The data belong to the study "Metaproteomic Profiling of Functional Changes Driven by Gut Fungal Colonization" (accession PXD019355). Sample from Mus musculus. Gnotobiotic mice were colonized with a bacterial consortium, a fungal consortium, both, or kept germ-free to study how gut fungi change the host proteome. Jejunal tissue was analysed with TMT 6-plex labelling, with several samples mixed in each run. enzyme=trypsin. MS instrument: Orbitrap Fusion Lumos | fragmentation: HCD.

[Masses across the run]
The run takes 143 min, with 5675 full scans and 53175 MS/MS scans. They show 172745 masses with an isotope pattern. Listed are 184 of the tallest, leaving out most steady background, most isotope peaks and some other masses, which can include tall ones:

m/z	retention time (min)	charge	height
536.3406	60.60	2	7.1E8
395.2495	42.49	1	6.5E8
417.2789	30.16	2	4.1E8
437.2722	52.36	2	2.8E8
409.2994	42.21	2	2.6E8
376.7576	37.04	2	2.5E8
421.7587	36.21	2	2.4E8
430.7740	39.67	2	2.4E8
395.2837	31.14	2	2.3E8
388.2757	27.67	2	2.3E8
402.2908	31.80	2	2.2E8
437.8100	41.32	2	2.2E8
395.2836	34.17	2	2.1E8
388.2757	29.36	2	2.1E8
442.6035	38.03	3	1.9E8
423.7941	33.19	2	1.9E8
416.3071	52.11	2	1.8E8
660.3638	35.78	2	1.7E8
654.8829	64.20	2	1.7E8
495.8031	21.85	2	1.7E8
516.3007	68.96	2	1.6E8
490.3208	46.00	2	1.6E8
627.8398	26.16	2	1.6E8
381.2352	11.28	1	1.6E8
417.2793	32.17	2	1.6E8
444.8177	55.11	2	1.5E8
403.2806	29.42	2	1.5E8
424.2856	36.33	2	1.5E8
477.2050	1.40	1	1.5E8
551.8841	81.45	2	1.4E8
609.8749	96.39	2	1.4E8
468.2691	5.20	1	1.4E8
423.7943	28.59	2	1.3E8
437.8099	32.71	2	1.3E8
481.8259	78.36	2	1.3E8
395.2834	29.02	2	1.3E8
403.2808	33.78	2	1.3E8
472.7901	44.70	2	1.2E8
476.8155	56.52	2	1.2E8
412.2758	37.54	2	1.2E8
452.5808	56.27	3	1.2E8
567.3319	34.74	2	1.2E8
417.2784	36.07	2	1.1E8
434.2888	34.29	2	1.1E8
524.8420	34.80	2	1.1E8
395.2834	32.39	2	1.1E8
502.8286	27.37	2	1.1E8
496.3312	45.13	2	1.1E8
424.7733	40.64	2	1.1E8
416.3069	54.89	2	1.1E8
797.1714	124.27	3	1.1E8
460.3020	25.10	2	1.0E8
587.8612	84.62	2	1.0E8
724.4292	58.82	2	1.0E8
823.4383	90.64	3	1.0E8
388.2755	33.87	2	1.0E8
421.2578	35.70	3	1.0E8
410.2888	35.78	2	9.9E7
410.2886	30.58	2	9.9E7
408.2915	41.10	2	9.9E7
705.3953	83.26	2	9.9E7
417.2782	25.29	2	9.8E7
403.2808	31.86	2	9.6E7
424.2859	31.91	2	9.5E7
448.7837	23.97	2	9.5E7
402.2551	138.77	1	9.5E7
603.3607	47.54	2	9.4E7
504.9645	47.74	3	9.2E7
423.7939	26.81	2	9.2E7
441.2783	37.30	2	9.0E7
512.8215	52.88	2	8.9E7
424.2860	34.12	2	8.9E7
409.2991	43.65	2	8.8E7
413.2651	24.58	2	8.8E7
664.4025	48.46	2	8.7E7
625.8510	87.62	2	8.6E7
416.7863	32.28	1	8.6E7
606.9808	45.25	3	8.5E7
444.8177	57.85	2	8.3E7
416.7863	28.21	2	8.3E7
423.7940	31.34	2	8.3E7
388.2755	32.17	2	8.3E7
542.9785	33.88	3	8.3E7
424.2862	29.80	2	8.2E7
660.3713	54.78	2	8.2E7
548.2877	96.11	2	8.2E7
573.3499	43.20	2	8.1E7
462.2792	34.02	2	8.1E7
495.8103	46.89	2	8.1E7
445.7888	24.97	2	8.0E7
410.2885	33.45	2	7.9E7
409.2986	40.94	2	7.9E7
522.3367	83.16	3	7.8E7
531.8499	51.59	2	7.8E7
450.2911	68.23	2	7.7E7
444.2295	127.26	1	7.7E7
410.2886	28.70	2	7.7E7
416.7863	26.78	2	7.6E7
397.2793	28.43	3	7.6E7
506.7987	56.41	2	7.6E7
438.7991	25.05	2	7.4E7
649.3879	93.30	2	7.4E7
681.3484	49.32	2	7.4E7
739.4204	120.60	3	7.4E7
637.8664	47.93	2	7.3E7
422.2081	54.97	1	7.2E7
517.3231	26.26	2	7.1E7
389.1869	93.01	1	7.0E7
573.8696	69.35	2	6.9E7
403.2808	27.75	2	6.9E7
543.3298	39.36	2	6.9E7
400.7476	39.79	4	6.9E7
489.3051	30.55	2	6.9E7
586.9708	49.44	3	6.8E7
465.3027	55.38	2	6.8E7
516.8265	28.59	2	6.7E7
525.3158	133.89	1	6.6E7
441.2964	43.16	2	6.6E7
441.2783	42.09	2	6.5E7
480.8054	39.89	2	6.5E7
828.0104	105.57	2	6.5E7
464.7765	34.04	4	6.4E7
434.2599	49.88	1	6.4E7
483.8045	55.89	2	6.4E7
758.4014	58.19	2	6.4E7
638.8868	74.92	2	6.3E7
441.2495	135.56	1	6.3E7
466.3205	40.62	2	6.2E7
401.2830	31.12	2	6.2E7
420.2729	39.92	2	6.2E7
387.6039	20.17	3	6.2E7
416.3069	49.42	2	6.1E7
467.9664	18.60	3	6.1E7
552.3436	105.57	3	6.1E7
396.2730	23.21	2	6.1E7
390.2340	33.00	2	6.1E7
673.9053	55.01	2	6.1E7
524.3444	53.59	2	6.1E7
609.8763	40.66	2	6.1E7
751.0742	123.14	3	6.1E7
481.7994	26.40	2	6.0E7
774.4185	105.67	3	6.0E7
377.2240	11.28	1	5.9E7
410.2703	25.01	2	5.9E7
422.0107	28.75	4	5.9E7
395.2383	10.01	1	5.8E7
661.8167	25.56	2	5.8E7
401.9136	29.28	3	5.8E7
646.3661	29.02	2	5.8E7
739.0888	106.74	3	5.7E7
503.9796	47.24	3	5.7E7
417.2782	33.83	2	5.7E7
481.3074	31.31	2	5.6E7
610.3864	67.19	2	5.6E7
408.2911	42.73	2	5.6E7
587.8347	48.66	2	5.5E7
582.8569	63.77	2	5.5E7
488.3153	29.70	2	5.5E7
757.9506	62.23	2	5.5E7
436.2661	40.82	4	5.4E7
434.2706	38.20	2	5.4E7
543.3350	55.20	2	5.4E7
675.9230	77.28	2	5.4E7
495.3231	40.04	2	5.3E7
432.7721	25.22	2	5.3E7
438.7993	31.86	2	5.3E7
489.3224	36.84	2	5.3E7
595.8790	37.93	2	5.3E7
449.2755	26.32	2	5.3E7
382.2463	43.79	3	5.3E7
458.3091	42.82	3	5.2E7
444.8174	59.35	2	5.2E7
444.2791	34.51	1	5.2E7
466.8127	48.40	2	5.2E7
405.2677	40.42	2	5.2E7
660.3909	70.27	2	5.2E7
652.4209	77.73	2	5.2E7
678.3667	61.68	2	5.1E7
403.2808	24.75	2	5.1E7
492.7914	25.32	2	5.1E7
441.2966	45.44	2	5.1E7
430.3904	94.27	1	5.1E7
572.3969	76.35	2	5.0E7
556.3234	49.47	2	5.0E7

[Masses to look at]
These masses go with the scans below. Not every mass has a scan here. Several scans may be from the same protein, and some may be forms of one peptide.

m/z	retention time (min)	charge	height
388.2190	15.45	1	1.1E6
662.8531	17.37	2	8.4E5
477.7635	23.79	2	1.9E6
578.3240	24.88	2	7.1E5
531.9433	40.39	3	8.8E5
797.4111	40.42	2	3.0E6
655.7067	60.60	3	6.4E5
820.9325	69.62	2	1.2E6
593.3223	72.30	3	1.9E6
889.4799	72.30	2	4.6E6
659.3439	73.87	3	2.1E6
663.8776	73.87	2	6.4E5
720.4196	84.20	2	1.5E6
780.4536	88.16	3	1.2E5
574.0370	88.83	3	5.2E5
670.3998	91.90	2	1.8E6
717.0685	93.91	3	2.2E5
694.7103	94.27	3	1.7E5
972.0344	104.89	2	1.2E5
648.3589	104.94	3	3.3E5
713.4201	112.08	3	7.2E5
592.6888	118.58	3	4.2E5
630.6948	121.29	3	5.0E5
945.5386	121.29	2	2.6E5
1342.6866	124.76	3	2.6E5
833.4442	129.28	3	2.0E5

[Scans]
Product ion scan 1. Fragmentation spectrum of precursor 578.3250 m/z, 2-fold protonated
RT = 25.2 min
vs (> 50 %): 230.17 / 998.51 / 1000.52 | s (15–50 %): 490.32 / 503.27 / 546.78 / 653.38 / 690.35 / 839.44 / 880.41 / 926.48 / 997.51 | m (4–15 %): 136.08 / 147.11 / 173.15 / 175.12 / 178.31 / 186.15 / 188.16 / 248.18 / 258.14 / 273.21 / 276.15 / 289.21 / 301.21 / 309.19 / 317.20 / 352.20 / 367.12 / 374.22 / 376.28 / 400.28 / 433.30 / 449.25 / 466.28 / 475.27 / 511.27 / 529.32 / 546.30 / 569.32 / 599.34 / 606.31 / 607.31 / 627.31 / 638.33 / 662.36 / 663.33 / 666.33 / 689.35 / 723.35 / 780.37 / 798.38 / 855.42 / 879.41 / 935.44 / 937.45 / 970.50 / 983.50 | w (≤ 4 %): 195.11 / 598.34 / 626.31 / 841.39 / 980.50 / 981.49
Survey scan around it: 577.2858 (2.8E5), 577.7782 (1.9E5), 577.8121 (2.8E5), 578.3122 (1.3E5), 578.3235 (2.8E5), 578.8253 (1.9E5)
Annotated peaks: y1 at 376.28; y2 at 433.30; y3 at 490.32; y4 at 653.38; y6 at 839.44; b1 at 317.20; b2 at 374.22; b3 at 503.27; b4 at 666.33; b5 at 723.35; b6 at 780.37; a1 at 289.21; a3 at 475.27; a4 at 638.33; parent-H2O^2 at 569.32; imm. Y at 136.08; intact tag at 230.17
Proposed peptides:
- [TMT6plex]-SGEYGGK[TMT6plex] (confident, 99%)
Protein: Zymogen granule membrane protein 16 (Zg16, Q8K0C5)

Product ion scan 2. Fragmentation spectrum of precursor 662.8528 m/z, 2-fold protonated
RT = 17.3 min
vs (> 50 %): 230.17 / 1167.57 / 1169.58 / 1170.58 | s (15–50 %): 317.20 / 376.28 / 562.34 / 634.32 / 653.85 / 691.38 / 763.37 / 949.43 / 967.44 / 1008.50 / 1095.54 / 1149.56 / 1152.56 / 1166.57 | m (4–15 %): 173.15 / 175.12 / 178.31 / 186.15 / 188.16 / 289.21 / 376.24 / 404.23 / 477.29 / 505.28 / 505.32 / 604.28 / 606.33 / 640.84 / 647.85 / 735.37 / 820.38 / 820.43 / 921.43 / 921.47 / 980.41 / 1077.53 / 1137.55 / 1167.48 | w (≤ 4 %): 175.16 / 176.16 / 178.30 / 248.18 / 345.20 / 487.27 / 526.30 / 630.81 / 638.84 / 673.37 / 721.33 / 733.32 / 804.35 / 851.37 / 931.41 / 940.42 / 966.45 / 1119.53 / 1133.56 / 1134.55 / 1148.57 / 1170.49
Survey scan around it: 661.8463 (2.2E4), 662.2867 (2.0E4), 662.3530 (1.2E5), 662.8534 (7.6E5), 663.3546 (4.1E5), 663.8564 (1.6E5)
Annotated peaks: y1 at 376.28; y2 at 505.32; y3 at 562.34; y4 at 691.38; y5 at 820.43; y6 at 921.47; y7 at 1008.50; b1 at 317.20; b2 at 404.23; b3 at 505.28; b4 at 634.32; b5 at 763.37; b6 at 820.38; b7 at 949.43; y4-H2O at 673.37; b3-H2O at 487.27; b7-H2O at 931.41; a1 at 289.21; a2 at 376.24; a3 at 477.29; a4 at 606.33; a5 at 735.37; a7 at 921.43; parent-H2O^2 at 653.85; intact tag at 230.17
Proposed peptides:
- [TMT6plex]-SSTEEGEK[TMT6plex] (confident, 99%)
Protein: 26S proteasome non-ATPase regulatory subunit 12 (Psmd12, Q9D8W5)

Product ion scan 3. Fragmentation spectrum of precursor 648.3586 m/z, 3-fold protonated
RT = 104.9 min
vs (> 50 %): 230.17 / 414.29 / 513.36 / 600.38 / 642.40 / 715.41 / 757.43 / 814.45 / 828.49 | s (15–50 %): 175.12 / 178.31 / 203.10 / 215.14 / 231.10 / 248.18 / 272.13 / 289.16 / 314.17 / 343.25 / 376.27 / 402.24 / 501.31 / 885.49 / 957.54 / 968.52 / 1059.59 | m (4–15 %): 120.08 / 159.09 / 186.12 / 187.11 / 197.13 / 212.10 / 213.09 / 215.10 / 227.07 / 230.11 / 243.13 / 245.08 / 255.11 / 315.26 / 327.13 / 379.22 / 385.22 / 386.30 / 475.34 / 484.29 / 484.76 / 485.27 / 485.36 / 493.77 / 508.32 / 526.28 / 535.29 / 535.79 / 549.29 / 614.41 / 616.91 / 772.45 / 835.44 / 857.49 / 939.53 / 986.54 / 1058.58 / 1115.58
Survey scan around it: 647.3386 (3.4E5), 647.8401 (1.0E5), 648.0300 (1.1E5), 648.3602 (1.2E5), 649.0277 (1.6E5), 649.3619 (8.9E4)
Annotated peaks: y1 at 175.12; y2 at 289.16; y3 at 402.24; y4 at 501.31; y5 at 600.38; y6 at 715.41; y7 at 828.49; y8 at 957.54; y9 at 1058.58; b1 at 343.25; b2 at 414.29; b3 at 513.36; b4 at 642.40; b5 at 757.43; b6 at 814.45; b7 at 885.49; b8 at 986.54; b9 at 1115.58; y2-NH3 at 272.13; y3-NH3 at 385.22; y4-NH3 at 484.29; y8-H2O at 939.53; b8-H2O at 968.52; a1 at 315.26; a2 at 386.30; a3 at 485.36; a4 at 614.41; a7 at 857.49; int(DV-CO) at 187.11; int(TE-CO) at 203.10; int(GAT-H2O) at 212.10; int(TE-H2O) at 213.09; int(DV) at 215.10; int(EI-CO) at 215.14; int(ED-H2O) at 227.07; int(GAT) at 230.11; int(TE) at 231.10; int(EI) at 243.13; int(ED) at 245.08; int(DVV) at 314.17; intact tag at 230.17
Proposed peptides:
- [TMT6plex]-LAVEDGATEIDVVINR (confident, 99%)
Protein: Deoxyribose-phosphate aldolase (Dera, Q91YP3)

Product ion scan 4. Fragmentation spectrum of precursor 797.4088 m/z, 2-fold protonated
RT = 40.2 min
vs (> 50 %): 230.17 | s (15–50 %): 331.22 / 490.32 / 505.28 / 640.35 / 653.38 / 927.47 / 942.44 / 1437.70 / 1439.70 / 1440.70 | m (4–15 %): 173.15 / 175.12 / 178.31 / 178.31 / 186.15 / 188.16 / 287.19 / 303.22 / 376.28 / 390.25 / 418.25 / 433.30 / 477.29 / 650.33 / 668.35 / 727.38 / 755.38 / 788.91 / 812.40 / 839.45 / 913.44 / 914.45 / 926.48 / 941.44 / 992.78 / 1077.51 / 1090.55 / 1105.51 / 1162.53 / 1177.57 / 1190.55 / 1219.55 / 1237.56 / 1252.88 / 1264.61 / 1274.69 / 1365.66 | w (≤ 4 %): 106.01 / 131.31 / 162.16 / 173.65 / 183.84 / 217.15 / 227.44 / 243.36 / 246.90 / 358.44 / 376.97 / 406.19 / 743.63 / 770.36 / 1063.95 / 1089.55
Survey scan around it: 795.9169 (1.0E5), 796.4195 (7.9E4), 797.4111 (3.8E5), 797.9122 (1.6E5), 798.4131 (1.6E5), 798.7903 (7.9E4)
Relative to scan 1, the neutral mass is about 438.17 Da heavier. Recurring here: scan 1's y1, y2, y3, y4 and y6. Moved by the same mass: scan 1's b1 to 755.38 (b5 here), b2 to 812.40 (b6 here), b3 to 941.44 (b7 here).
Annotated peaks: y1 at 376.28; y2 at 433.30; y3 at 490.32; y4 at 653.38; y6 at 839.45; y7 at 926.48; y8 at 1089.55; b1 at 331.22; b2 at 418.25; b3 at 505.28; b4 at 668.35; b5 at 755.38; b6 at 812.40; b7 at 941.44; b4-H2O at 650.33; a1 at 303.22; a2 at 390.25; a3 at 477.29; a4 at 640.35; a5 at 727.38; a7 at 913.44; parent-NH3^2 at 788.91; intact tag at 230.17
Proposed peptides:
- [TMT6plex]-TSSYSGEYGGK[TMT6plex] (confident, 99%)
Protein: Zymogen granule membrane protein 16 (Zg16, Q8K0C5)

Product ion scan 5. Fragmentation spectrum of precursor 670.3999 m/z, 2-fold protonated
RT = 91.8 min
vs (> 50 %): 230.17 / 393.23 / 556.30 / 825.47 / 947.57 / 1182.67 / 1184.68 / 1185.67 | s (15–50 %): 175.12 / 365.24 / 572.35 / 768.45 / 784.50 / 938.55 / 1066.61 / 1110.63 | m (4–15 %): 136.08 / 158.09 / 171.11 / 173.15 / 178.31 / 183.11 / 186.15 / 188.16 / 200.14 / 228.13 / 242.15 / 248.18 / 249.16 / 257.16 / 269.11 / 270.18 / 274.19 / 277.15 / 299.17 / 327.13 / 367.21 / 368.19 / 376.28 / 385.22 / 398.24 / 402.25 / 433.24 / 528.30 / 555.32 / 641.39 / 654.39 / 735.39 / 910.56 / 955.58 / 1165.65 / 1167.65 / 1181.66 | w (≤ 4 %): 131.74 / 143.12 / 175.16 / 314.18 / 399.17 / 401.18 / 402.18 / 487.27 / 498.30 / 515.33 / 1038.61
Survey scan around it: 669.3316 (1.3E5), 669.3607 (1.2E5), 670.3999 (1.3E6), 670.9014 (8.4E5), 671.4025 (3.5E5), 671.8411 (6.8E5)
Annotated peaks: y1 at 175.12; y2 at 274.19; y3 at 402.25; y4 at 515.33; y5 at 572.35; y7 at 784.50; y8 at 947.57; b1 at 393.23; b2 at 556.30; b4 at 768.45; b5 at 825.47; b6 at 938.55; b7 at 1066.61; y1-NH3 at 158.09; y2-NH3 at 257.16; y3-NH3 at 385.22; y4-NH3 at 498.30; y5-NH3 at 555.32; y6-NH3 at 654.39; a1 at 365.24; a2 at 528.30; a3 at 641.39; a6 at 910.56; a7 at 1038.61; int(GL-CO) at 143.12; int(GL) at 171.11; int(QV-CO) at 200.14; int(QV) at 228.13; int(LQ) at 242.15; int(YI-CO) at 249.16; int(IVG) at 270.18; int(YI) at 277.15; int(GLQ) at 299.17; int(VGLQ) at 398.24; int(YIVG) at 433.24; imm. Y at 136.08; intact tag at 230.17
Proposed peptides:
- [TMT6plex]-YYIVGLQVR (confident, 99%)
Protein: Zymogen granule membrane protein 16 (Zg16, Q8K0C5)

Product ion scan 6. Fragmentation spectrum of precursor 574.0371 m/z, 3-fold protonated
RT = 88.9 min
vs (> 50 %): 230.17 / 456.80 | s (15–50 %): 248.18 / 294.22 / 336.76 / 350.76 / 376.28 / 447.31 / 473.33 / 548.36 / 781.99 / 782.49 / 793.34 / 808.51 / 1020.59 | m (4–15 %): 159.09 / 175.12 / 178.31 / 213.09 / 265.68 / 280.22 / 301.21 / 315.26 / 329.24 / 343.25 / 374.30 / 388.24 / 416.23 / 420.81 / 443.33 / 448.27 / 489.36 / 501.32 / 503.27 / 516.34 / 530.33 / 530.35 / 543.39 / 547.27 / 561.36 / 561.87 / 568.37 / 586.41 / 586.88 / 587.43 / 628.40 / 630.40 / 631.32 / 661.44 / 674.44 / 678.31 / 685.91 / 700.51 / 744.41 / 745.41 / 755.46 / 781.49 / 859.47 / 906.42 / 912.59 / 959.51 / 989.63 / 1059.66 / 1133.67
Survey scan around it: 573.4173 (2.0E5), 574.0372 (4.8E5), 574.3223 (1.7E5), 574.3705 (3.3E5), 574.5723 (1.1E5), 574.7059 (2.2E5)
Annotated peaks: y1 at 376.28; y2 at 447.31; y3 at 548.36; y4 at 661.44; y5 at 808.51; y7 at 1020.59; y8 at 1133.67; b1 at 587.43; b1^2 at 294.22; b2 at 700.51; b2^2 at 350.76; b4 at 912.59; b4^2 at 456.80; b5 at 1059.66; b5^2 at 530.33; b6^2 at 586.88; y3-H2O at 530.35; y3-H2O^2 at 265.68; b7-H2O^2 at 628.40; int(PD) at 213.09; intact tag at 230.17
Proposed peptides:
- [TMT6plex]-K[TMT6plex]LPDFLTAK[TMT6plex] (confident, 99%)
Protein: Apoptosis inhibitor 5 (Api5, O35841)

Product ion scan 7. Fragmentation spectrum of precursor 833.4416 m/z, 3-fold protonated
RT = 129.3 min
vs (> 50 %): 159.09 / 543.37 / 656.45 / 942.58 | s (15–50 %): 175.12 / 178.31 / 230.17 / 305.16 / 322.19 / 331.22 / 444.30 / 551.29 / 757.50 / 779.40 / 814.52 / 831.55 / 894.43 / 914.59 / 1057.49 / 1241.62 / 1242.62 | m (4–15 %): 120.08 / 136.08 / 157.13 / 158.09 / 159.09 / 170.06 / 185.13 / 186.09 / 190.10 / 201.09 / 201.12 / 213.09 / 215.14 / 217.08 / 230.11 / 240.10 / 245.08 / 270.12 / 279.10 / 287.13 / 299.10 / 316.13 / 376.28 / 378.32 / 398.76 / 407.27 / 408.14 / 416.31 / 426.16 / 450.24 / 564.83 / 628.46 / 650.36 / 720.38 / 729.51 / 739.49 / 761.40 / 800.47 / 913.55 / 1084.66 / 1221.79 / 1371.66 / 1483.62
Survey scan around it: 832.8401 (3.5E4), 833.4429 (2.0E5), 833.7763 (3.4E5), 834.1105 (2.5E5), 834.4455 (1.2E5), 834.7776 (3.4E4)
Annotated peaks: y1 at 175.12; y2 at 322.19; y3 at 450.24; y4 at 551.29; y5 at 650.36; y6 at 779.40; y7 at 894.43; y8 at 1057.49; y10 at 1241.62; b1 at 331.22; b2 at 444.30; b3 at 543.37; b4 at 656.45; b5 at 757.50; b6 at 814.52; b7 at 942.58; y1-NH3 at 158.09; y2-NH3 at 305.16; y6-H2O at 761.40; b5-H2O at 739.49; a2 at 416.31; a4 at 628.46; a5 at 729.51; a7 at 914.59; int(AL-CO) at 157.13; int(AL) at 185.13; int(GQ) at 186.09; int(EA) at 201.09; int(VT) at 201.12; int(LT) at 215.14; int(DE-CO) at 217.08; int(TQ) at 230.11; int(DE) at 245.08; int(YD) at 279.10; int(TGQ) at 287.13; int(WE) at 316.13; int(YDE) at 408.14; imm. F at 120.08; imm. Y at 136.08; imm. W at 159.09; intact tag at 230.17; y10 isotope at 1242.62
Proposed peptides:
- [TMT6plex]-TLVLTGQWEALYDEVTQFR (confident, 99%)
Protein: Deoxyribose-phosphate aldolase (Dera, Q91YP3)

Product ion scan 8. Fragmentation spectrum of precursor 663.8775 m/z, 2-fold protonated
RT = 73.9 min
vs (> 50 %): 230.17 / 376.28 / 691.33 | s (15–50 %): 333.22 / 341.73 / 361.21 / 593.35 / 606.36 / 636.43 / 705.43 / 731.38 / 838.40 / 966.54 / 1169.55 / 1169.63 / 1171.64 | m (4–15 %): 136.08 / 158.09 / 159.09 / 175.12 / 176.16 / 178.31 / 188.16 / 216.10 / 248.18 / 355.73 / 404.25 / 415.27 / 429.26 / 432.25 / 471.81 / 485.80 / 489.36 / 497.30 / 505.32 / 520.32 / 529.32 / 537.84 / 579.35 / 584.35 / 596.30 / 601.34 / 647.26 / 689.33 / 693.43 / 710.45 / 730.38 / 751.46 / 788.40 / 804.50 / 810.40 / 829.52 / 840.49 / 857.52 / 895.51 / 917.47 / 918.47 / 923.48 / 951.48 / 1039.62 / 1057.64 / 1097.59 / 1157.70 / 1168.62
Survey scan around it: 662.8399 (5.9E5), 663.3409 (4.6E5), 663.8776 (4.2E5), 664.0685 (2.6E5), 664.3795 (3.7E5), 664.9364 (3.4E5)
Annotated peaks: y1 at 376.28; y2 at 489.36; y3 at 636.43; y4 at 751.46; y6 at 895.51; y7 at 966.54; b1 at 361.21; b2 at 432.25; b5 at 691.33; b6 at 838.40; b7 at 951.48; a1 at 333.22; a2 at 404.25; a6 at 810.40; a7 at 923.48; int(AGS) at 216.10; intact tag at 230.17
Proposed peptides:
- [TMT6plex]-MAGSDFIK[TMT6plex] (confident, 99%)
Protein: Deoxyribose-phosphate aldolase (Dera, Q91YP3)

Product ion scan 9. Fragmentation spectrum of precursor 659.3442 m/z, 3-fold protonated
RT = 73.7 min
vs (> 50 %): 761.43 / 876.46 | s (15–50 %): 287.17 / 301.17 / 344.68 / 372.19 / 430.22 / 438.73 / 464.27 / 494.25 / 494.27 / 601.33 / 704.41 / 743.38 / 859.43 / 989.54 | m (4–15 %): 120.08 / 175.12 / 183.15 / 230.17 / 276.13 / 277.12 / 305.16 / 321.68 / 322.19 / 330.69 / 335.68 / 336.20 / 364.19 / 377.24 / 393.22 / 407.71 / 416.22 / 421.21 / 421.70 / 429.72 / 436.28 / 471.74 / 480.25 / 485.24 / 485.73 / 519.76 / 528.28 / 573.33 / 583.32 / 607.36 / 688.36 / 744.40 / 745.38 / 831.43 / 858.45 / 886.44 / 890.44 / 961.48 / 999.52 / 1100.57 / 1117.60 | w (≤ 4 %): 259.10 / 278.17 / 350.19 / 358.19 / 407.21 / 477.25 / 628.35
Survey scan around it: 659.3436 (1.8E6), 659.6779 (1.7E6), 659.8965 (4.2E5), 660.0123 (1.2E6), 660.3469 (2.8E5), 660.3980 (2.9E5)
Annotated peaks: y1 at 175.12; y2 at 322.19; y3 at 393.22; y4 at 494.27; y5 at 607.36; y6 at 704.41; y7 at 761.43; y8 at 876.46; y8^2 at 438.73; y9 at 989.54; y10 at 1117.60; b1 at 377.24; b2 at 464.27; b3 at 601.33; b3^2 at 301.17; b4 at 688.36; b4^2 at 344.68; b5 at 745.38; b6 at 859.43; b6^2 at 430.22; b7^2 at 494.25; b8 at 1100.57; y2-NH3 at 305.16; y4-NH3 at 477.25; y7-NH3 at 744.40; y8-H2O at 858.45; y8-H2O^2 at 429.72; b3-H2O at 583.32; b4-H2O^2 at 335.68; b5-H2O^2 at 364.19; b6-H2O^2 at 421.21; b6-NH3^2 at 421.70; b7-H2O^2 at 485.24; b7-NH3^2 at 485.73; a2 at 436.28; a3 at 573.33; a6 at 831.43; int(SGN) at 259.10; imm. F at 120.08; intact tag at 230.17
Proposed peptides:
- [TMT6plex]-FSHSGNQLDGPITAFR (confident, 99%)
Protein: Zymogen granule membrane protein 16 (Zg16, Q8K0C5)

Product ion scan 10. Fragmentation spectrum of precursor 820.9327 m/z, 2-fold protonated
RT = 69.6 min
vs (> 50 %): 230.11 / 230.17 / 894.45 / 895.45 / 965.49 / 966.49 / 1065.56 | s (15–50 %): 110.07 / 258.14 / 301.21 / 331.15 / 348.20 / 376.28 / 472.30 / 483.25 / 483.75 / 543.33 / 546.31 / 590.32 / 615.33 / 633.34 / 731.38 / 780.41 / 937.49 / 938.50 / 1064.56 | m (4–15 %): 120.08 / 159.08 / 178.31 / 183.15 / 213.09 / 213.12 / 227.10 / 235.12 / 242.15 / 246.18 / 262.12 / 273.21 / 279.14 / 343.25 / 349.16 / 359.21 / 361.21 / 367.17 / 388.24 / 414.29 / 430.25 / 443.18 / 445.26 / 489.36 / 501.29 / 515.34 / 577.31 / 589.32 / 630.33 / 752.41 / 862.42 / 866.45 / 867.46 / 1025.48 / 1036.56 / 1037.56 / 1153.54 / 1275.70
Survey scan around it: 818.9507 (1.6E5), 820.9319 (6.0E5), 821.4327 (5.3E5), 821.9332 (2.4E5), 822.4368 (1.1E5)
Annotated peaks: y2 at 230.11; y3 at 367.17; y5 at 577.31; b1 at 301.21; b2 at 388.24; b3 at 445.26; b4 at 546.31; b5 at 633.34; b6 at 780.41; b7 at 894.45; b8 at 965.49; b9 at 1064.56; y2-NH3 at 213.09; y3-H2O at 349.16; b5-H2O at 615.33; a1 at 273.21; a6 at 752.41; a7 at 866.45; a8 at 937.49; a9 at 1036.56; int(PLH) at 348.20; imm. H at 110.07; imm. F at 120.08; intact tag at 230.17; a7 isotope at 867.46; b7 isotope at 895.45
Proposed peptides:
- [TMT6plex]-ASGTSFNAVPLHPN (confident, 99%)
Protein: Zymogen granule membrane protein 16 (Zg16, Q8K0C5)

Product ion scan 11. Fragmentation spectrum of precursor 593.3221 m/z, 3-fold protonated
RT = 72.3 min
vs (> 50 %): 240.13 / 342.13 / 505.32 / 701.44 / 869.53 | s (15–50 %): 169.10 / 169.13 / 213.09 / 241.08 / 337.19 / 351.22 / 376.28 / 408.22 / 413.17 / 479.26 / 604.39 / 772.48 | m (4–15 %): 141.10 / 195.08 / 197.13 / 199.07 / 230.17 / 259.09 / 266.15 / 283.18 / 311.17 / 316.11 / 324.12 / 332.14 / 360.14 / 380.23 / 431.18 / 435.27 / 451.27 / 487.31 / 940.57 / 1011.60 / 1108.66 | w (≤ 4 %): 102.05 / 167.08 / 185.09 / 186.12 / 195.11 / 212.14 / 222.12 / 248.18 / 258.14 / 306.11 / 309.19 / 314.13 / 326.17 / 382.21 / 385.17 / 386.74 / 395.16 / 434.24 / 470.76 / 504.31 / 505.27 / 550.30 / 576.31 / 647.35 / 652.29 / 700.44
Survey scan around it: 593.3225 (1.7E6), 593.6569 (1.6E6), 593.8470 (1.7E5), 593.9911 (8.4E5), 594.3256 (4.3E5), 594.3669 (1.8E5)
Annotated peaks: y1 at 376.28; y2 at 505.32; y3 at 604.39; y4 at 701.44; y4^2 at 351.22; y5 at 772.48; y5^2 at 386.74; y6 at 869.53; y6^2 at 435.27; y7 at 940.57; y8 at 1011.60; y9 at 1108.66; b2 at 259.09; b3 at 360.14; b4 at 431.18; y2-H2O at 487.31; b2-H2O at 241.08; b3-H2O at 342.13; b4-H2O at 413.17; b7-H2O at 652.29; a1 at 102.05; a3 at 332.14; int(AP-CO) at 141.10; int(AP) at 169.10; int(PV-CO) at 169.13; int(PV) at 197.13; int(APA) at 240.13; int(PAP) at 266.15; int(APAA) at 311.17; int(PVE) at 326.17; int(PAAP) at 337.19; int(PAAPA) at 408.22; int(PAAPAA) at 479.26; int(PAAPAP) at 505.27; intact tag at 230.17
Proposed peptides:
- [Acetyl]-SETAPAAPAAPAPVEK[TMT6plex] (confident, 99%)
Protein: Histone H1.3 (H1-3, P43277)

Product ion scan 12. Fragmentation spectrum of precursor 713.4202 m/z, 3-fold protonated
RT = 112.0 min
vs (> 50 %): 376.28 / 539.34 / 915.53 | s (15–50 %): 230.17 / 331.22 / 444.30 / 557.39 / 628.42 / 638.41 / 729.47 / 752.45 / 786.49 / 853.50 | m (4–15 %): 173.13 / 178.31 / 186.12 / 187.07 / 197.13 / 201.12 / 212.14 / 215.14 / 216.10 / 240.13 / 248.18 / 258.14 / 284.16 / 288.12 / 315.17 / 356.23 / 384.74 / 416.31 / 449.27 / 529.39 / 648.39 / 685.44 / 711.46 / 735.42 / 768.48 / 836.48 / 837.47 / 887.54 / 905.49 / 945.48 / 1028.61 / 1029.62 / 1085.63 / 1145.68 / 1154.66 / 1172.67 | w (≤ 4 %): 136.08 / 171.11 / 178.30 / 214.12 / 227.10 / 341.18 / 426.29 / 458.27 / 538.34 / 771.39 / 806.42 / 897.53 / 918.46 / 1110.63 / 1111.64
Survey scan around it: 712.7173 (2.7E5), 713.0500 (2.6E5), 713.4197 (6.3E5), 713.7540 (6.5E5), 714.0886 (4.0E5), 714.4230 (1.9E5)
Annotated peaks: y1 at 376.28; y2 at 539.34; y3 at 638.41; y4 at 752.45; y5 at 853.50; y8 at 1110.63; b1 at 331.22; b2 at 444.30; b3 at 557.39; b4 at 628.42; b5 at 729.47; b6 at 786.49; b7 at 915.53; b8 at 1028.61; b9 at 1085.63; b10 at 1172.67; y4-NH3 at 735.42; y5-NH3 at 836.48; b2-H2O at 426.29; b5-H2O at 711.46; b6-H2O at 768.48; b7-H2O at 897.53; b10-H2O at 1154.66; a2 at 416.31; a3 at 529.39; a7 at 887.54; int(LG) at 171.11; int(SL-CO) at 173.13; int(NV-CO) at 186.12; int(GE) at 187.07; int(LT-H2O) at 197.13; int(SL) at 201.12; int(NV) at 214.12; int(LT) at 215.14; int(TN) at 216.10; int(LGS-H2O) at 240.13; int(LGS) at 258.14; int(TGE) at 288.12; int(TNV) at 315.17; imm. Y at 136.08; intact tag at 230.17; y5-NH3 isotope at 837.47; b8 isotope at 1029.62; y8 isotope at 1111.64
Proposed peptides:
- [TMT6plex]-TILATGELGSLTNVYK[TMT6plex] (confident, 99%)
Protein: Deoxyribose-phosphate aldolase (Dera, Q91YP3)

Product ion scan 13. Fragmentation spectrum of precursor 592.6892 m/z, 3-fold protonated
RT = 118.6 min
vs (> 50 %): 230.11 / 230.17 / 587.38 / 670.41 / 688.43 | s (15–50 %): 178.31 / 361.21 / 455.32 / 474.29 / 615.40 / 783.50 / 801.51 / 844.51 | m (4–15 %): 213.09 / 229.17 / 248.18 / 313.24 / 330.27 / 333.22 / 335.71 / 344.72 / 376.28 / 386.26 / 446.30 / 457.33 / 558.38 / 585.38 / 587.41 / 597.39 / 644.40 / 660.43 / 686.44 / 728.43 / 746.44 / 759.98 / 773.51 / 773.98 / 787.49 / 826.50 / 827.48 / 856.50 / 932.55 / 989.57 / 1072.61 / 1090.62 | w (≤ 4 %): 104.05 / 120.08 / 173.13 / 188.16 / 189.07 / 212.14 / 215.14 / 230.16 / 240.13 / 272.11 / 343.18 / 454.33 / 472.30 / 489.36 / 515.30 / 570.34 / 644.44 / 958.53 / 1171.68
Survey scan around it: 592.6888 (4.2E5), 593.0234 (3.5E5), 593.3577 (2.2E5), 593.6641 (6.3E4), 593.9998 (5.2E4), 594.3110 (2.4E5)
Annotated peaks: y2 at 230.11; y4 at 686.44; y5 at 787.49; y6 at 844.51; b1 at 361.21; b2 at 474.29; b3 at 587.38; b4 at 688.43; b5 at 801.51; b6 at 932.55; b7 at 989.57; b8 at 1090.62; b10^2 at 773.98; y2-NH3 at 213.09; y3-NH3 at 570.34; y6-H2O at 826.50; y6-NH3 at 827.48; y7-NH3 at 958.53; b4-H2O at 670.41; b5-H2O at 783.50; b8-H2O at 1072.61; b9-H2O at 1171.68; a1 at 333.22; a2 at 446.30; a4 at 660.43; a5 at 773.51; int(MG) at 189.07; int(IT) at 215.14; int(K[TMT6plex]P) at 455.32; int(VK[TMT6plex]) at 457.33; int(TVK[TMT6plex]) at 558.38; int(GTVK[TMT6plex]) at 615.40; imm. M at 104.05; intact tag at 230.17
Proposed peptides:
- [TMT6plex]-MLITIMGTVK[TMT6plex]PN (confident, 99%)
Protein: Galectin-3 (Lgals3, P16110)

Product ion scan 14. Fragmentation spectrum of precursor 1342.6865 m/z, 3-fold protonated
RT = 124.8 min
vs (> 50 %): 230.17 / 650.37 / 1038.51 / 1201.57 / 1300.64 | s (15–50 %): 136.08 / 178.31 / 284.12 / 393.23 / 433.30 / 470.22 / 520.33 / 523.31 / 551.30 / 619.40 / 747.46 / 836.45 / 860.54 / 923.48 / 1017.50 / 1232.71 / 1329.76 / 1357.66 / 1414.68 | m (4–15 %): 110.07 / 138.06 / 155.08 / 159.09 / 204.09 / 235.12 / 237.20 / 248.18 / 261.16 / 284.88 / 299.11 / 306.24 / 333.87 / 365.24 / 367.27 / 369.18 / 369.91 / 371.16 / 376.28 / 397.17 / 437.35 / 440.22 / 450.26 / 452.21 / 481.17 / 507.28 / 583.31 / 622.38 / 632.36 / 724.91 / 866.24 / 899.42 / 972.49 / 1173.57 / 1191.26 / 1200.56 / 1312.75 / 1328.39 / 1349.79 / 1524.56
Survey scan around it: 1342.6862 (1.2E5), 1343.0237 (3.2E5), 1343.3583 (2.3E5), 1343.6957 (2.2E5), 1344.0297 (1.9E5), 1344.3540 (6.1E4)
Annotated peaks: y1 at 376.28; y2 at 433.30; y3 at 520.33; y4 at 619.40; y5 at 747.46; y6 at 860.54; y10 at 1232.71; y11 at 1329.76; b1 at 393.23; b2 at 450.26; b3 at 551.30; b4 at 650.37; b5 at 836.45; b6 at 923.48; b7 at 1038.51; b8 at 1201.57; b9 at 1300.64; b10 at 1357.66; b11 at 1414.68; y12-H2O^2 at 724.91; b4-H2O at 632.36; a1 at 365.24; a3 at 523.31; a4 at 622.38; a8 at 1173.57; int(PG) at 155.08; int(HP) at 235.12; int(IF) at 261.16; int(PGE) at 284.12; int(PGES) at 371.16; int(PGESV) at 470.22; int(PGESVI) at 583.31; imm. H at 110.07; imm. Y at 136.08; imm. W at 159.09; intact tag at 230.17
Proposed peptides:
- [TMT6plex]-YGTVWSDYVGGTQGDLEEIFLHPGESVIQVSGK[TMT6plex] (confident, 99%)
Protein: Zymogen granule membrane protein 16 (Zg16, Q8K0C5)

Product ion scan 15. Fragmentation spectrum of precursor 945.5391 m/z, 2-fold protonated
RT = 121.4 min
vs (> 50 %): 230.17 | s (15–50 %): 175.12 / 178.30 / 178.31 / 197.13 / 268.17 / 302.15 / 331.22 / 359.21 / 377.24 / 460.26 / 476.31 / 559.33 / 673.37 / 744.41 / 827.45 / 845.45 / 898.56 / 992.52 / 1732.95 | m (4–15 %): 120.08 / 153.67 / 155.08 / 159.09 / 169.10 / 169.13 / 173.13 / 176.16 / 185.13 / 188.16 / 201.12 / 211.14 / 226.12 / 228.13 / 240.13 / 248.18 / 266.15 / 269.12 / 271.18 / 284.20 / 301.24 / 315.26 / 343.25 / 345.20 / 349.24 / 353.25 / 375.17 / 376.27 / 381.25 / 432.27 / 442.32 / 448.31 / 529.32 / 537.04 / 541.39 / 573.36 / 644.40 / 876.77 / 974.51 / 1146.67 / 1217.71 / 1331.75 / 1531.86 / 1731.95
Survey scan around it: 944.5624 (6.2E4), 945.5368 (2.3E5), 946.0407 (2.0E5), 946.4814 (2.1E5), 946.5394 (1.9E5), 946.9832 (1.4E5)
Annotated peaks: y1 at 175.12; y8 at 898.56; y10 at 1146.67; y11 at 1217.71; y12 at 1331.75; y14 at 1531.86; b1 at 359.21; b2 at 460.26; b3 at 559.33; b4 at 673.37; b5 at 744.41; b6 at 845.45; b7 at 992.52; y2-NH3 at 271.18; b6-H2O at 827.45; b7-H2O at 974.51; a1 at 331.22; a2 at 432.27; int(PVA) at 268.17; int(VAI) at 284.20; int(PVAI) at 381.25; imm. F at 120.08; intact tag at 230.17
Proposed peptides:
- [TMT6plex]-ETVNATFPVAIVMLR (confident, 99%)
Protein: Deoxyribose-phosphate aldolase (Dera, Q91YP3)

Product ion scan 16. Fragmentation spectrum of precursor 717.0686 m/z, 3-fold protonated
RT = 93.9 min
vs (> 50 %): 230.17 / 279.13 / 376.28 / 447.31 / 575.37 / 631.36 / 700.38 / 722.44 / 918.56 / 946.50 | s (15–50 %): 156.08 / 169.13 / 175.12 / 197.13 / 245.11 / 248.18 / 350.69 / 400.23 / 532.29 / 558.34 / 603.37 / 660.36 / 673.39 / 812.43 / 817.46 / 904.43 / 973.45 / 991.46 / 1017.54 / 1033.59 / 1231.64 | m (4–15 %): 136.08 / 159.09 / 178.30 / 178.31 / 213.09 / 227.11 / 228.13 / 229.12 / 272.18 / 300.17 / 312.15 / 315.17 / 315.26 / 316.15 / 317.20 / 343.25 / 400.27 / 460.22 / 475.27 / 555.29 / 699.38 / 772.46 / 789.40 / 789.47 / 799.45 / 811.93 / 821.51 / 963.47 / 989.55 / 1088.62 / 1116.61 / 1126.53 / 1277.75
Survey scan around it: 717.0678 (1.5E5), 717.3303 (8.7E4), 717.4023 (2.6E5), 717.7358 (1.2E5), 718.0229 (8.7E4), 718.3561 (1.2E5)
Annotated peaks: y1 at 376.28; y2 at 447.31; y3 at 575.37; y4 at 722.44; y5 at 821.51; y6 at 918.56; y7 at 1033.59; b1 at 317.20; b3 at 475.27; b4 at 532.29; b5 at 631.36; b7 at 817.46; b8 at 946.50; b9 at 1017.54; b10 at 1116.61; b11 at 1231.64; y3-NH3 at 558.34; b6-H2O at 700.38; b7-H2O at 799.45; a5 at 603.37; a7 at 789.47; int(PV-CO) at 169.13; int(PV) at 197.13; int(DP) at 213.09; int(VE) at 229.12; int(VDP) at 312.15; int(GTGV) at 315.17; int(SVE) at 316.15; intact tag at 230.17
Proposed peptides:
- [TMT6plex]-SGTGVSVEAVDPVFQAK[TMT6plex] (confident, 99%)
Protein: 26S proteasome non-ATPase regulatory subunit 14 (Psmd14, O35593)

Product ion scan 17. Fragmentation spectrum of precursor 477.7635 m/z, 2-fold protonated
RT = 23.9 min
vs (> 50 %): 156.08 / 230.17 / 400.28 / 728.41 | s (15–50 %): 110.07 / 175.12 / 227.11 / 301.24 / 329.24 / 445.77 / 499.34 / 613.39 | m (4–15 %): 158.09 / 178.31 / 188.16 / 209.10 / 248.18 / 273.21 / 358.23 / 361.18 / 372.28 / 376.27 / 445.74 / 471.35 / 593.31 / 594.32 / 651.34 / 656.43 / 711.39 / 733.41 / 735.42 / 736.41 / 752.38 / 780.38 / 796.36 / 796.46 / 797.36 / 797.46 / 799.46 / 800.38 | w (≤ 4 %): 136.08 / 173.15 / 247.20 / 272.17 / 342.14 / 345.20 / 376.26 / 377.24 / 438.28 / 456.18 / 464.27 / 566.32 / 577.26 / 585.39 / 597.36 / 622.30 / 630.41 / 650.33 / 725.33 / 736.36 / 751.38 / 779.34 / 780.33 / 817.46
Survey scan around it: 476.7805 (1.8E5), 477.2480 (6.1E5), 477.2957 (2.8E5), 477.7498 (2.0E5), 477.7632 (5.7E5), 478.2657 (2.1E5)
Annotated peaks: y1 at 156.08; y2 at 227.11; y3 at 342.14; y4 at 456.18; b1 at 329.24; b2 at 400.28; b3 at 499.34; b4 at 613.39; b5 at 728.41; y2-H2O at 209.10; b5-NH3 at 711.39; a1 at 301.24; a2 at 372.28; a3 at 471.35; a4 at 585.39; imm. H at 110.07; intact tag at 230.17
Proposed peptides:
- [TMT6plex]-VAVNDAH (confident, 99%)
Protein: Galectin-3 (Lgals3, P16110)

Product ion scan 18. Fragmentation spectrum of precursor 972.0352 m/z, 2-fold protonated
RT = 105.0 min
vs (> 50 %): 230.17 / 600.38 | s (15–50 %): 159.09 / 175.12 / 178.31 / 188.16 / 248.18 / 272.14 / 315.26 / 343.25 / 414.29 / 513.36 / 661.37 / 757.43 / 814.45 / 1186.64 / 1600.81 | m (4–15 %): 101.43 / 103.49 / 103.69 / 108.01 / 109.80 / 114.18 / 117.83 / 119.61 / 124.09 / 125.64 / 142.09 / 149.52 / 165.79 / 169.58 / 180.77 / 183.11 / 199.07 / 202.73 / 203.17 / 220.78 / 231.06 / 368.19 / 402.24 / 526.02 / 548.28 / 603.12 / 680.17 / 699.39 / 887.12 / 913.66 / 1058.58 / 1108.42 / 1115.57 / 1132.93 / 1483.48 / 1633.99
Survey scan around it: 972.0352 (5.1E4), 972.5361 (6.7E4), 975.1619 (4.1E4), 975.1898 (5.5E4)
Same neutral mass as scan 3, at another charge and at about the same time. Shared peaks include that scan's b3, b5, b6, b9, y1, y3, y5 and y9.
Annotated peaks: y1 at 175.12; y3 at 402.24; y5 at 600.38; y9 at 1058.58; y11 at 1186.64; y15 at 1600.81; b1 at 343.25; b2 at 414.29; b3 at 513.36; b5 at 757.43; b6 at 814.45; b9 at 1115.57; y2-NH3 at 272.14; a1 at 315.26; intact tag at 230.17
Proposed peptides:
- [TMT6plex]-LAVEDGATEIDVVINR (confident, 99%)
Protein: Deoxyribose-phosphate aldolase (Dera, Q91YP3)

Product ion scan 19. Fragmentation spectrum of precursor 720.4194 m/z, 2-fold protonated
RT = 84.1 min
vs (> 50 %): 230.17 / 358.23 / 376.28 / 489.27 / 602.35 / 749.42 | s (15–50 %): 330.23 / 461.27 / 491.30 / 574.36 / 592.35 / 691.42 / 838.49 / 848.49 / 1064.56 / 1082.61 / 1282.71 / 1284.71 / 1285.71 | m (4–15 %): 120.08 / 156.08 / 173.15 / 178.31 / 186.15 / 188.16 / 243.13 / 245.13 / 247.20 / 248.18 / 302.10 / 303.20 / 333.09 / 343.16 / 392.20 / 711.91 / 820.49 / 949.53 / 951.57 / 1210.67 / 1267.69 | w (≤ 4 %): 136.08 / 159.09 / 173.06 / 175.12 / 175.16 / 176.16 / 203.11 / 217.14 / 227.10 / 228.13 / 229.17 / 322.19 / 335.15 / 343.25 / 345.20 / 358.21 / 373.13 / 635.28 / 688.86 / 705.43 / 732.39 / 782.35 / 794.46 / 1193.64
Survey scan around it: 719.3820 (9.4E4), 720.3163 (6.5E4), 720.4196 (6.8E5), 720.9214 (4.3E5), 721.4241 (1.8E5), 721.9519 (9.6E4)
Annotated peaks: y1 at 376.28; y2 at 491.30; y3 at 592.35; y4 at 691.42; y5 at 838.49; y6 at 951.57; y7 at 1082.61; b1 at 358.23; b2 at 489.27; b3 at 602.35; b4 at 749.42; b5 at 848.49; b6 at 949.53; b7 at 1064.56; b4-NH3 at 732.39; a1 at 330.23; a2 at 461.27; a3 at 574.36; a5 at 820.49; parent-NH3^2 at 711.91; int(MI-CO) at 217.14; int(MI) at 245.13; int(MIF) at 392.20; imm. F at 120.08; intact tag at 230.17
Proposed peptides:
- [TMT6plex]-QMIFVTDK[TMT6plex] (confident, 99%)
Protein: Zymogen granule membrane protein 16 (Zg16, Q8K0C5)

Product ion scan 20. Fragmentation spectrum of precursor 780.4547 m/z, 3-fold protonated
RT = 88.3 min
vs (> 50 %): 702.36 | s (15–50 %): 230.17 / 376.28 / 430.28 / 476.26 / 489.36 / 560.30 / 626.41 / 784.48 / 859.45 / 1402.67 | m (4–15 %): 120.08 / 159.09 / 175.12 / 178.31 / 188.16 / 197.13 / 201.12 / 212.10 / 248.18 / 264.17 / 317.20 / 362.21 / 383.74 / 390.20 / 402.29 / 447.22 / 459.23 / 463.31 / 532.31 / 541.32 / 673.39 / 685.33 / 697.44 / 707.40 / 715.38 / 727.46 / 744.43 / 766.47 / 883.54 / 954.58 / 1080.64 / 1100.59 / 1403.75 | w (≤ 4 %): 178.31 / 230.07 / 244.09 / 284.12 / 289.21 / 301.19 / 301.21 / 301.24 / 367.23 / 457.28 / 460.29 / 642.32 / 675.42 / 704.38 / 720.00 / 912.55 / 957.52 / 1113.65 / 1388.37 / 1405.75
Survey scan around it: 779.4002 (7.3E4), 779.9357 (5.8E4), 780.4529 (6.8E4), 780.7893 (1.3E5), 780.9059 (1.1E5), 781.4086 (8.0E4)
Annotated peaks: y1 at 376.28; y2 at 489.36; y4 at 727.46; y6 at 912.55; y8 at 1080.64; b1 at 317.20; b2 at 430.28; b4 at 626.41; b5 at 697.44; b6 at 784.48; b7 at 883.54; b8 at 954.58; y8-NH3^2 at 532.31; b6-H2O at 766.47; a1 at 289.21; a2 at 402.29; imm. F at 120.08; intact tag at 230.17
Proposed peptides:
- [TMT6plex]-SIPVASVATGFPAGQTHLK[TMT6plex] (confident, 99%)
Protein: Deoxyribose-phosphate aldolase (Dera, Q91YP3)

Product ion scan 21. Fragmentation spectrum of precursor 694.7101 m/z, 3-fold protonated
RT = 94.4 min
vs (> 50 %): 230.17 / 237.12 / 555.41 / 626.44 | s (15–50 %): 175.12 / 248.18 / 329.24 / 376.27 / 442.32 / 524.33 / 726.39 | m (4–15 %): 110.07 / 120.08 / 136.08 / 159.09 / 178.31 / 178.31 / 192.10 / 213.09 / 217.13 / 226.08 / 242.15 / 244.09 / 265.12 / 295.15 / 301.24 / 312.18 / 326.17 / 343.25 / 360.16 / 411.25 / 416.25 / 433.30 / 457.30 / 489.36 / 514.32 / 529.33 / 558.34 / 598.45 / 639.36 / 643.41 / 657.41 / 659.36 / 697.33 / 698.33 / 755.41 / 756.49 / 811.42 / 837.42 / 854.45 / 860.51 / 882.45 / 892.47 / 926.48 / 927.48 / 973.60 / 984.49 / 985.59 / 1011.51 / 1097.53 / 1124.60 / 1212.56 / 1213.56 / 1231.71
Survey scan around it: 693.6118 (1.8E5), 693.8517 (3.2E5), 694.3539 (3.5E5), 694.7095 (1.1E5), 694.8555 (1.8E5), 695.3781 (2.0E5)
Annotated peaks: y1 at 175.12; y2 at 312.18; y3 at 411.25; y4 at 524.33; y5 at 639.36; y6 at 726.39; y7 at 854.45; y9 at 1097.53; y10 at 1212.56; b1 at 329.24; b2 at 442.32; b3 at 555.41; b4 at 626.44; b7 at 985.59; y2-NH3 at 295.15; y7-NH3 at 837.42; a1 at 301.24; a4 at 598.45; int(NE-H2O) at 226.08; int(NE) at 244.09; int(PFD) at 360.16; imm. H at 110.07; imm. F at 120.08; intact tag at 230.17
Proposed peptides:
- [TMT6plex]-VILAPFDNEQSDLVHR (confident, 99%)
Protein: 26S proteasome non-ATPase regulatory subunit 12 (Psmd12, Q9D8W5)

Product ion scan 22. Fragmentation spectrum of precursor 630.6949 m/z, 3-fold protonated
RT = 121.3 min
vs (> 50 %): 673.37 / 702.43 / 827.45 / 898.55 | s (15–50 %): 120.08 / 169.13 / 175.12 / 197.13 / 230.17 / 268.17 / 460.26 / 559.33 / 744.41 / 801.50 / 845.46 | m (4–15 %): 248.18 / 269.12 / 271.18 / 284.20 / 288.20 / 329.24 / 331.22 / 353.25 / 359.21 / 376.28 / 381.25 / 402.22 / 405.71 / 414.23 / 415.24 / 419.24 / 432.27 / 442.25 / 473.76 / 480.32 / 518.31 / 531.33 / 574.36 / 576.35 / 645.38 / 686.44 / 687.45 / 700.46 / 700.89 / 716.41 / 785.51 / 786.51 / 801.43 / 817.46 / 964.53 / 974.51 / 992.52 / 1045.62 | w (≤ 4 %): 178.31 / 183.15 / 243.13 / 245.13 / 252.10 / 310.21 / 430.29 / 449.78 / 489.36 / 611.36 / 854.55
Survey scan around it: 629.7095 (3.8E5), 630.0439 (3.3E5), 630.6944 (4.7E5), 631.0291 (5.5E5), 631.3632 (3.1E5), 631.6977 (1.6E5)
The same neutral mass as scan 15, at another charge and at about the same time. Shared peaks include scan 15's b2, b3, b4, b5, b6, b7, y1 and y8.
Annotated peaks: y1 at 175.12; y2 at 288.20; y3 at 419.24; y4 at 518.31; y6 at 702.43; y7 at 801.50; y8 at 898.55; y8^2 at 449.78; y9 at 1045.62; b1 at 359.21; b2 at 460.26; b3 at 559.33; b4 at 673.37; b5 at 744.41; b6 at 845.46; b7 at 992.52; y2-NH3 at 271.18; y3-NH3 at 402.22; b2-H2O at 442.25; b6-H2O at 827.45; b7-H2O at 974.51; a1 at 331.22; a2 at 432.27; a3 at 531.33; a4 at 645.38; a5 at 716.41; a6 at 817.46; a7 at 964.53; int(PV-CO) at 169.13; int(PV) at 197.13; int(FP) at 245.13; int(PVA) at 268.17; int(VAI) at 284.20; int(PVAI) at 381.25; int(FPVA) at 415.24; int(PVAIV) at 480.32; int(PVAIVM) at 611.36; imm. F at 120.08; intact tag at 230.17
Proposed peptides:
- [TMT6plex]-ETVNATFPVAIVMLR (confident, 99%)
Protein: Deoxyribose-phosphate aldolase (Dera, Q91YP3)

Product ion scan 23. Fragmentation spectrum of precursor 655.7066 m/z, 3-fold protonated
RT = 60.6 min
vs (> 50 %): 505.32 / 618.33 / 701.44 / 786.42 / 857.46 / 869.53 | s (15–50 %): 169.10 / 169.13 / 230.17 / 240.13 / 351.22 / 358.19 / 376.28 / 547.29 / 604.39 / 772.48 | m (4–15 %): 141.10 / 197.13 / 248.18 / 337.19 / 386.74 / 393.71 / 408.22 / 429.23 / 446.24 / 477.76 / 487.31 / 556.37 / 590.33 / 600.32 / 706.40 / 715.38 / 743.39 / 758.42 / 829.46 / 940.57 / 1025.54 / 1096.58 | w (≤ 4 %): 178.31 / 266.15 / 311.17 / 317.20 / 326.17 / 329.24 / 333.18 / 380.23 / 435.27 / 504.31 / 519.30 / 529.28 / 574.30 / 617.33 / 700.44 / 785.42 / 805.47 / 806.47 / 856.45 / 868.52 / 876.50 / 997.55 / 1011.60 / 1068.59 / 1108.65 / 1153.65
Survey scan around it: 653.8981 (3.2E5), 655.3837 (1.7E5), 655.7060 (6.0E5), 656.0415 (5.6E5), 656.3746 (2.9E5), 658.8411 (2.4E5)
Relative to scan 11, this peptide measures about 187.15 Da heavier. The peaks in common include scan 11's y4^2, y5, y5^2, y6, y6^2, y7, y8 and y9. Moved by the same mass: scan 11's b2 to 446.24, b3 to 547.29, b4 to 618.33.
Annotated peaks: y1 at 376.28; y2 at 505.32; y3 at 604.39; y4 at 701.44; y4^2 at 351.22; y5 at 772.48; y5^2 at 386.74; y6 at 869.53; y6^2 at 435.27; y7 at 940.57; y8 at 1011.60; y9 at 1108.65; b1 at 317.20; b2 at 446.24; b3 at 547.29; b4 at 618.33; b5 at 715.38; b6 at 786.42; b7 at 857.46; b9 at 1025.54; b10 at 1096.58; y2-H2O at 487.31; b3-H2O at 529.28; b4-H2O at 600.32; a3 at 519.30; a4 at 590.33; a6 at 758.42; a7 at 829.46; a9 at 997.55; a10 at 1068.59; int(AP-CO) at 141.10; int(AP) at 169.10; int(PV-CO) at 169.13; int(PV) at 197.13; int(APA) at 240.13; int(PAP) at 266.15; int(APAA) at 311.17; int(PVE) at 326.17; int(PAAP) at 337.19; int(PAAPA) at 408.22; intact tag at 230.17
Proposed peptides:
- [TMT6plex]-SETAPAAPAAPAPVEK[TMT6plex] (confident, 99%)
Protein: Histone H1.3 (H1-3, P43277)

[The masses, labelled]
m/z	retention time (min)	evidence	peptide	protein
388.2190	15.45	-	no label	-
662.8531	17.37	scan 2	[TMT6plex]-SSTEEGEK[TMT6plex]	Psmd12
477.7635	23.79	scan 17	[TMT6plex]-VAVNDAH	Lgals3
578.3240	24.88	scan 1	[TMT6plex]-SGEYGGK[TMT6plex]	Zg16
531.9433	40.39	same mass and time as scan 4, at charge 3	[TMT6plex]-TSSYSGEYGGK[TMT6plex]	Zg16
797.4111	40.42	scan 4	[TMT6plex]-TSSYSGEYGGK[TMT6plex]	Zg16
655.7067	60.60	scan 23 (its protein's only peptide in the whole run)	[TMT6plex]-SETAPAAPAAPAPVEK[TMT6plex]	H1-3 (rests on one peptide)
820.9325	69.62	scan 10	[TMT6plex]-ASGTSFNAVPLHPN	Zg16
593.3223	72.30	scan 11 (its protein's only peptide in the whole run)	[Acetyl]-SETAPAAPAAPAPVEK[TMT6plex]	H1-3 (rests on one peptide)
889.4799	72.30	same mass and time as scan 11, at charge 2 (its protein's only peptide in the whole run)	[Acetyl]-SETAPAAPAAPAPVEK[TMT6plex]	H1-3 (rests on one peptide)
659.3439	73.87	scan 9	[TMT6plex]-FSHSGNQLDGPITAFR	Zg16
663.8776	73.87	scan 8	[TMT6plex]-MAGSDFIK[TMT6plex]	Dera
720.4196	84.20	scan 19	[TMT6plex]-QMIFVTDK[TMT6plex]	Zg16
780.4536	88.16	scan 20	[TMT6plex]-SIPVASVATGFPAGQTHLK[TMT6plex]	Dera
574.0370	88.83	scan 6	[TMT6plex]-K[TMT6plex]LPDFLTAK[TMT6plex]	Api5
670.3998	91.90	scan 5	[TMT6plex]-YYIVGLQVR	Zg16
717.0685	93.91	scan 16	[TMT6plex]-SGTGVSVEAVDPVFQAK[TMT6plex]	Psmd14
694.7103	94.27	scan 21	[TMT6plex]-VILAPFDNEQSDLVHR	Psmd12
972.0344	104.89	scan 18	[TMT6plex]-LAVEDGATEIDVVINR	Dera
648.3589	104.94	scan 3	[TMT6plex]-LAVEDGATEIDVVINR	Dera
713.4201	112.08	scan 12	[TMT6plex]-TILATGELGSLTNVYK[TMT6plex]	Dera
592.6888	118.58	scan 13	[TMT6plex]-MLITIMGTVK[TMT6plex]PN	Lgals3
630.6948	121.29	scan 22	[TMT6plex]-ETVNATFPVAIVMLR	Dera
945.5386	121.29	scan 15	[TMT6plex]-ETVNATFPVAIVMLR	Dera
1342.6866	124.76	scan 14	[TMT6plex]-YGTVWSDYVGGTQGDLEEIFLHPGESVIQVSGK[TMT6plex]	Zg16
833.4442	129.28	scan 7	[TMT6plex]-TLVLTGQWEALYDEVTQFR	Dera

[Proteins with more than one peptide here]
- Scans 1, 4, 5, 9, 10, 14 and 19: 7 peptides of Zymogen granule membrane protein 16 (Zg16, Q8K0C5). These scans cover residues 23-33, 38-53, 59-100, 107-114 and 123-136 of its 167 residues.
- Scans 2 and 21: 2 peptides of 26S proteasome non-ATPase regulatory subunit 12 (Psmd12, Q9D8W5). These scans cover residues 274-289 and 342-349 of its 456 residues.
- Scans 3, 7, 8, 12, 15, 18, 20 and 22: 6 peptides of Deoxyribose-phosphate aldolase (Dera, Q91YP3). These scans cover residues 119-137, 145-179, 189-204, 211-218 and 224-238 of its 318 residues.
- Scans 13 and 17: 2 peptides of Galectin-3 (Lgals3, P16110). These scans cover residues 144-155 and 225-231 of its 264 residues.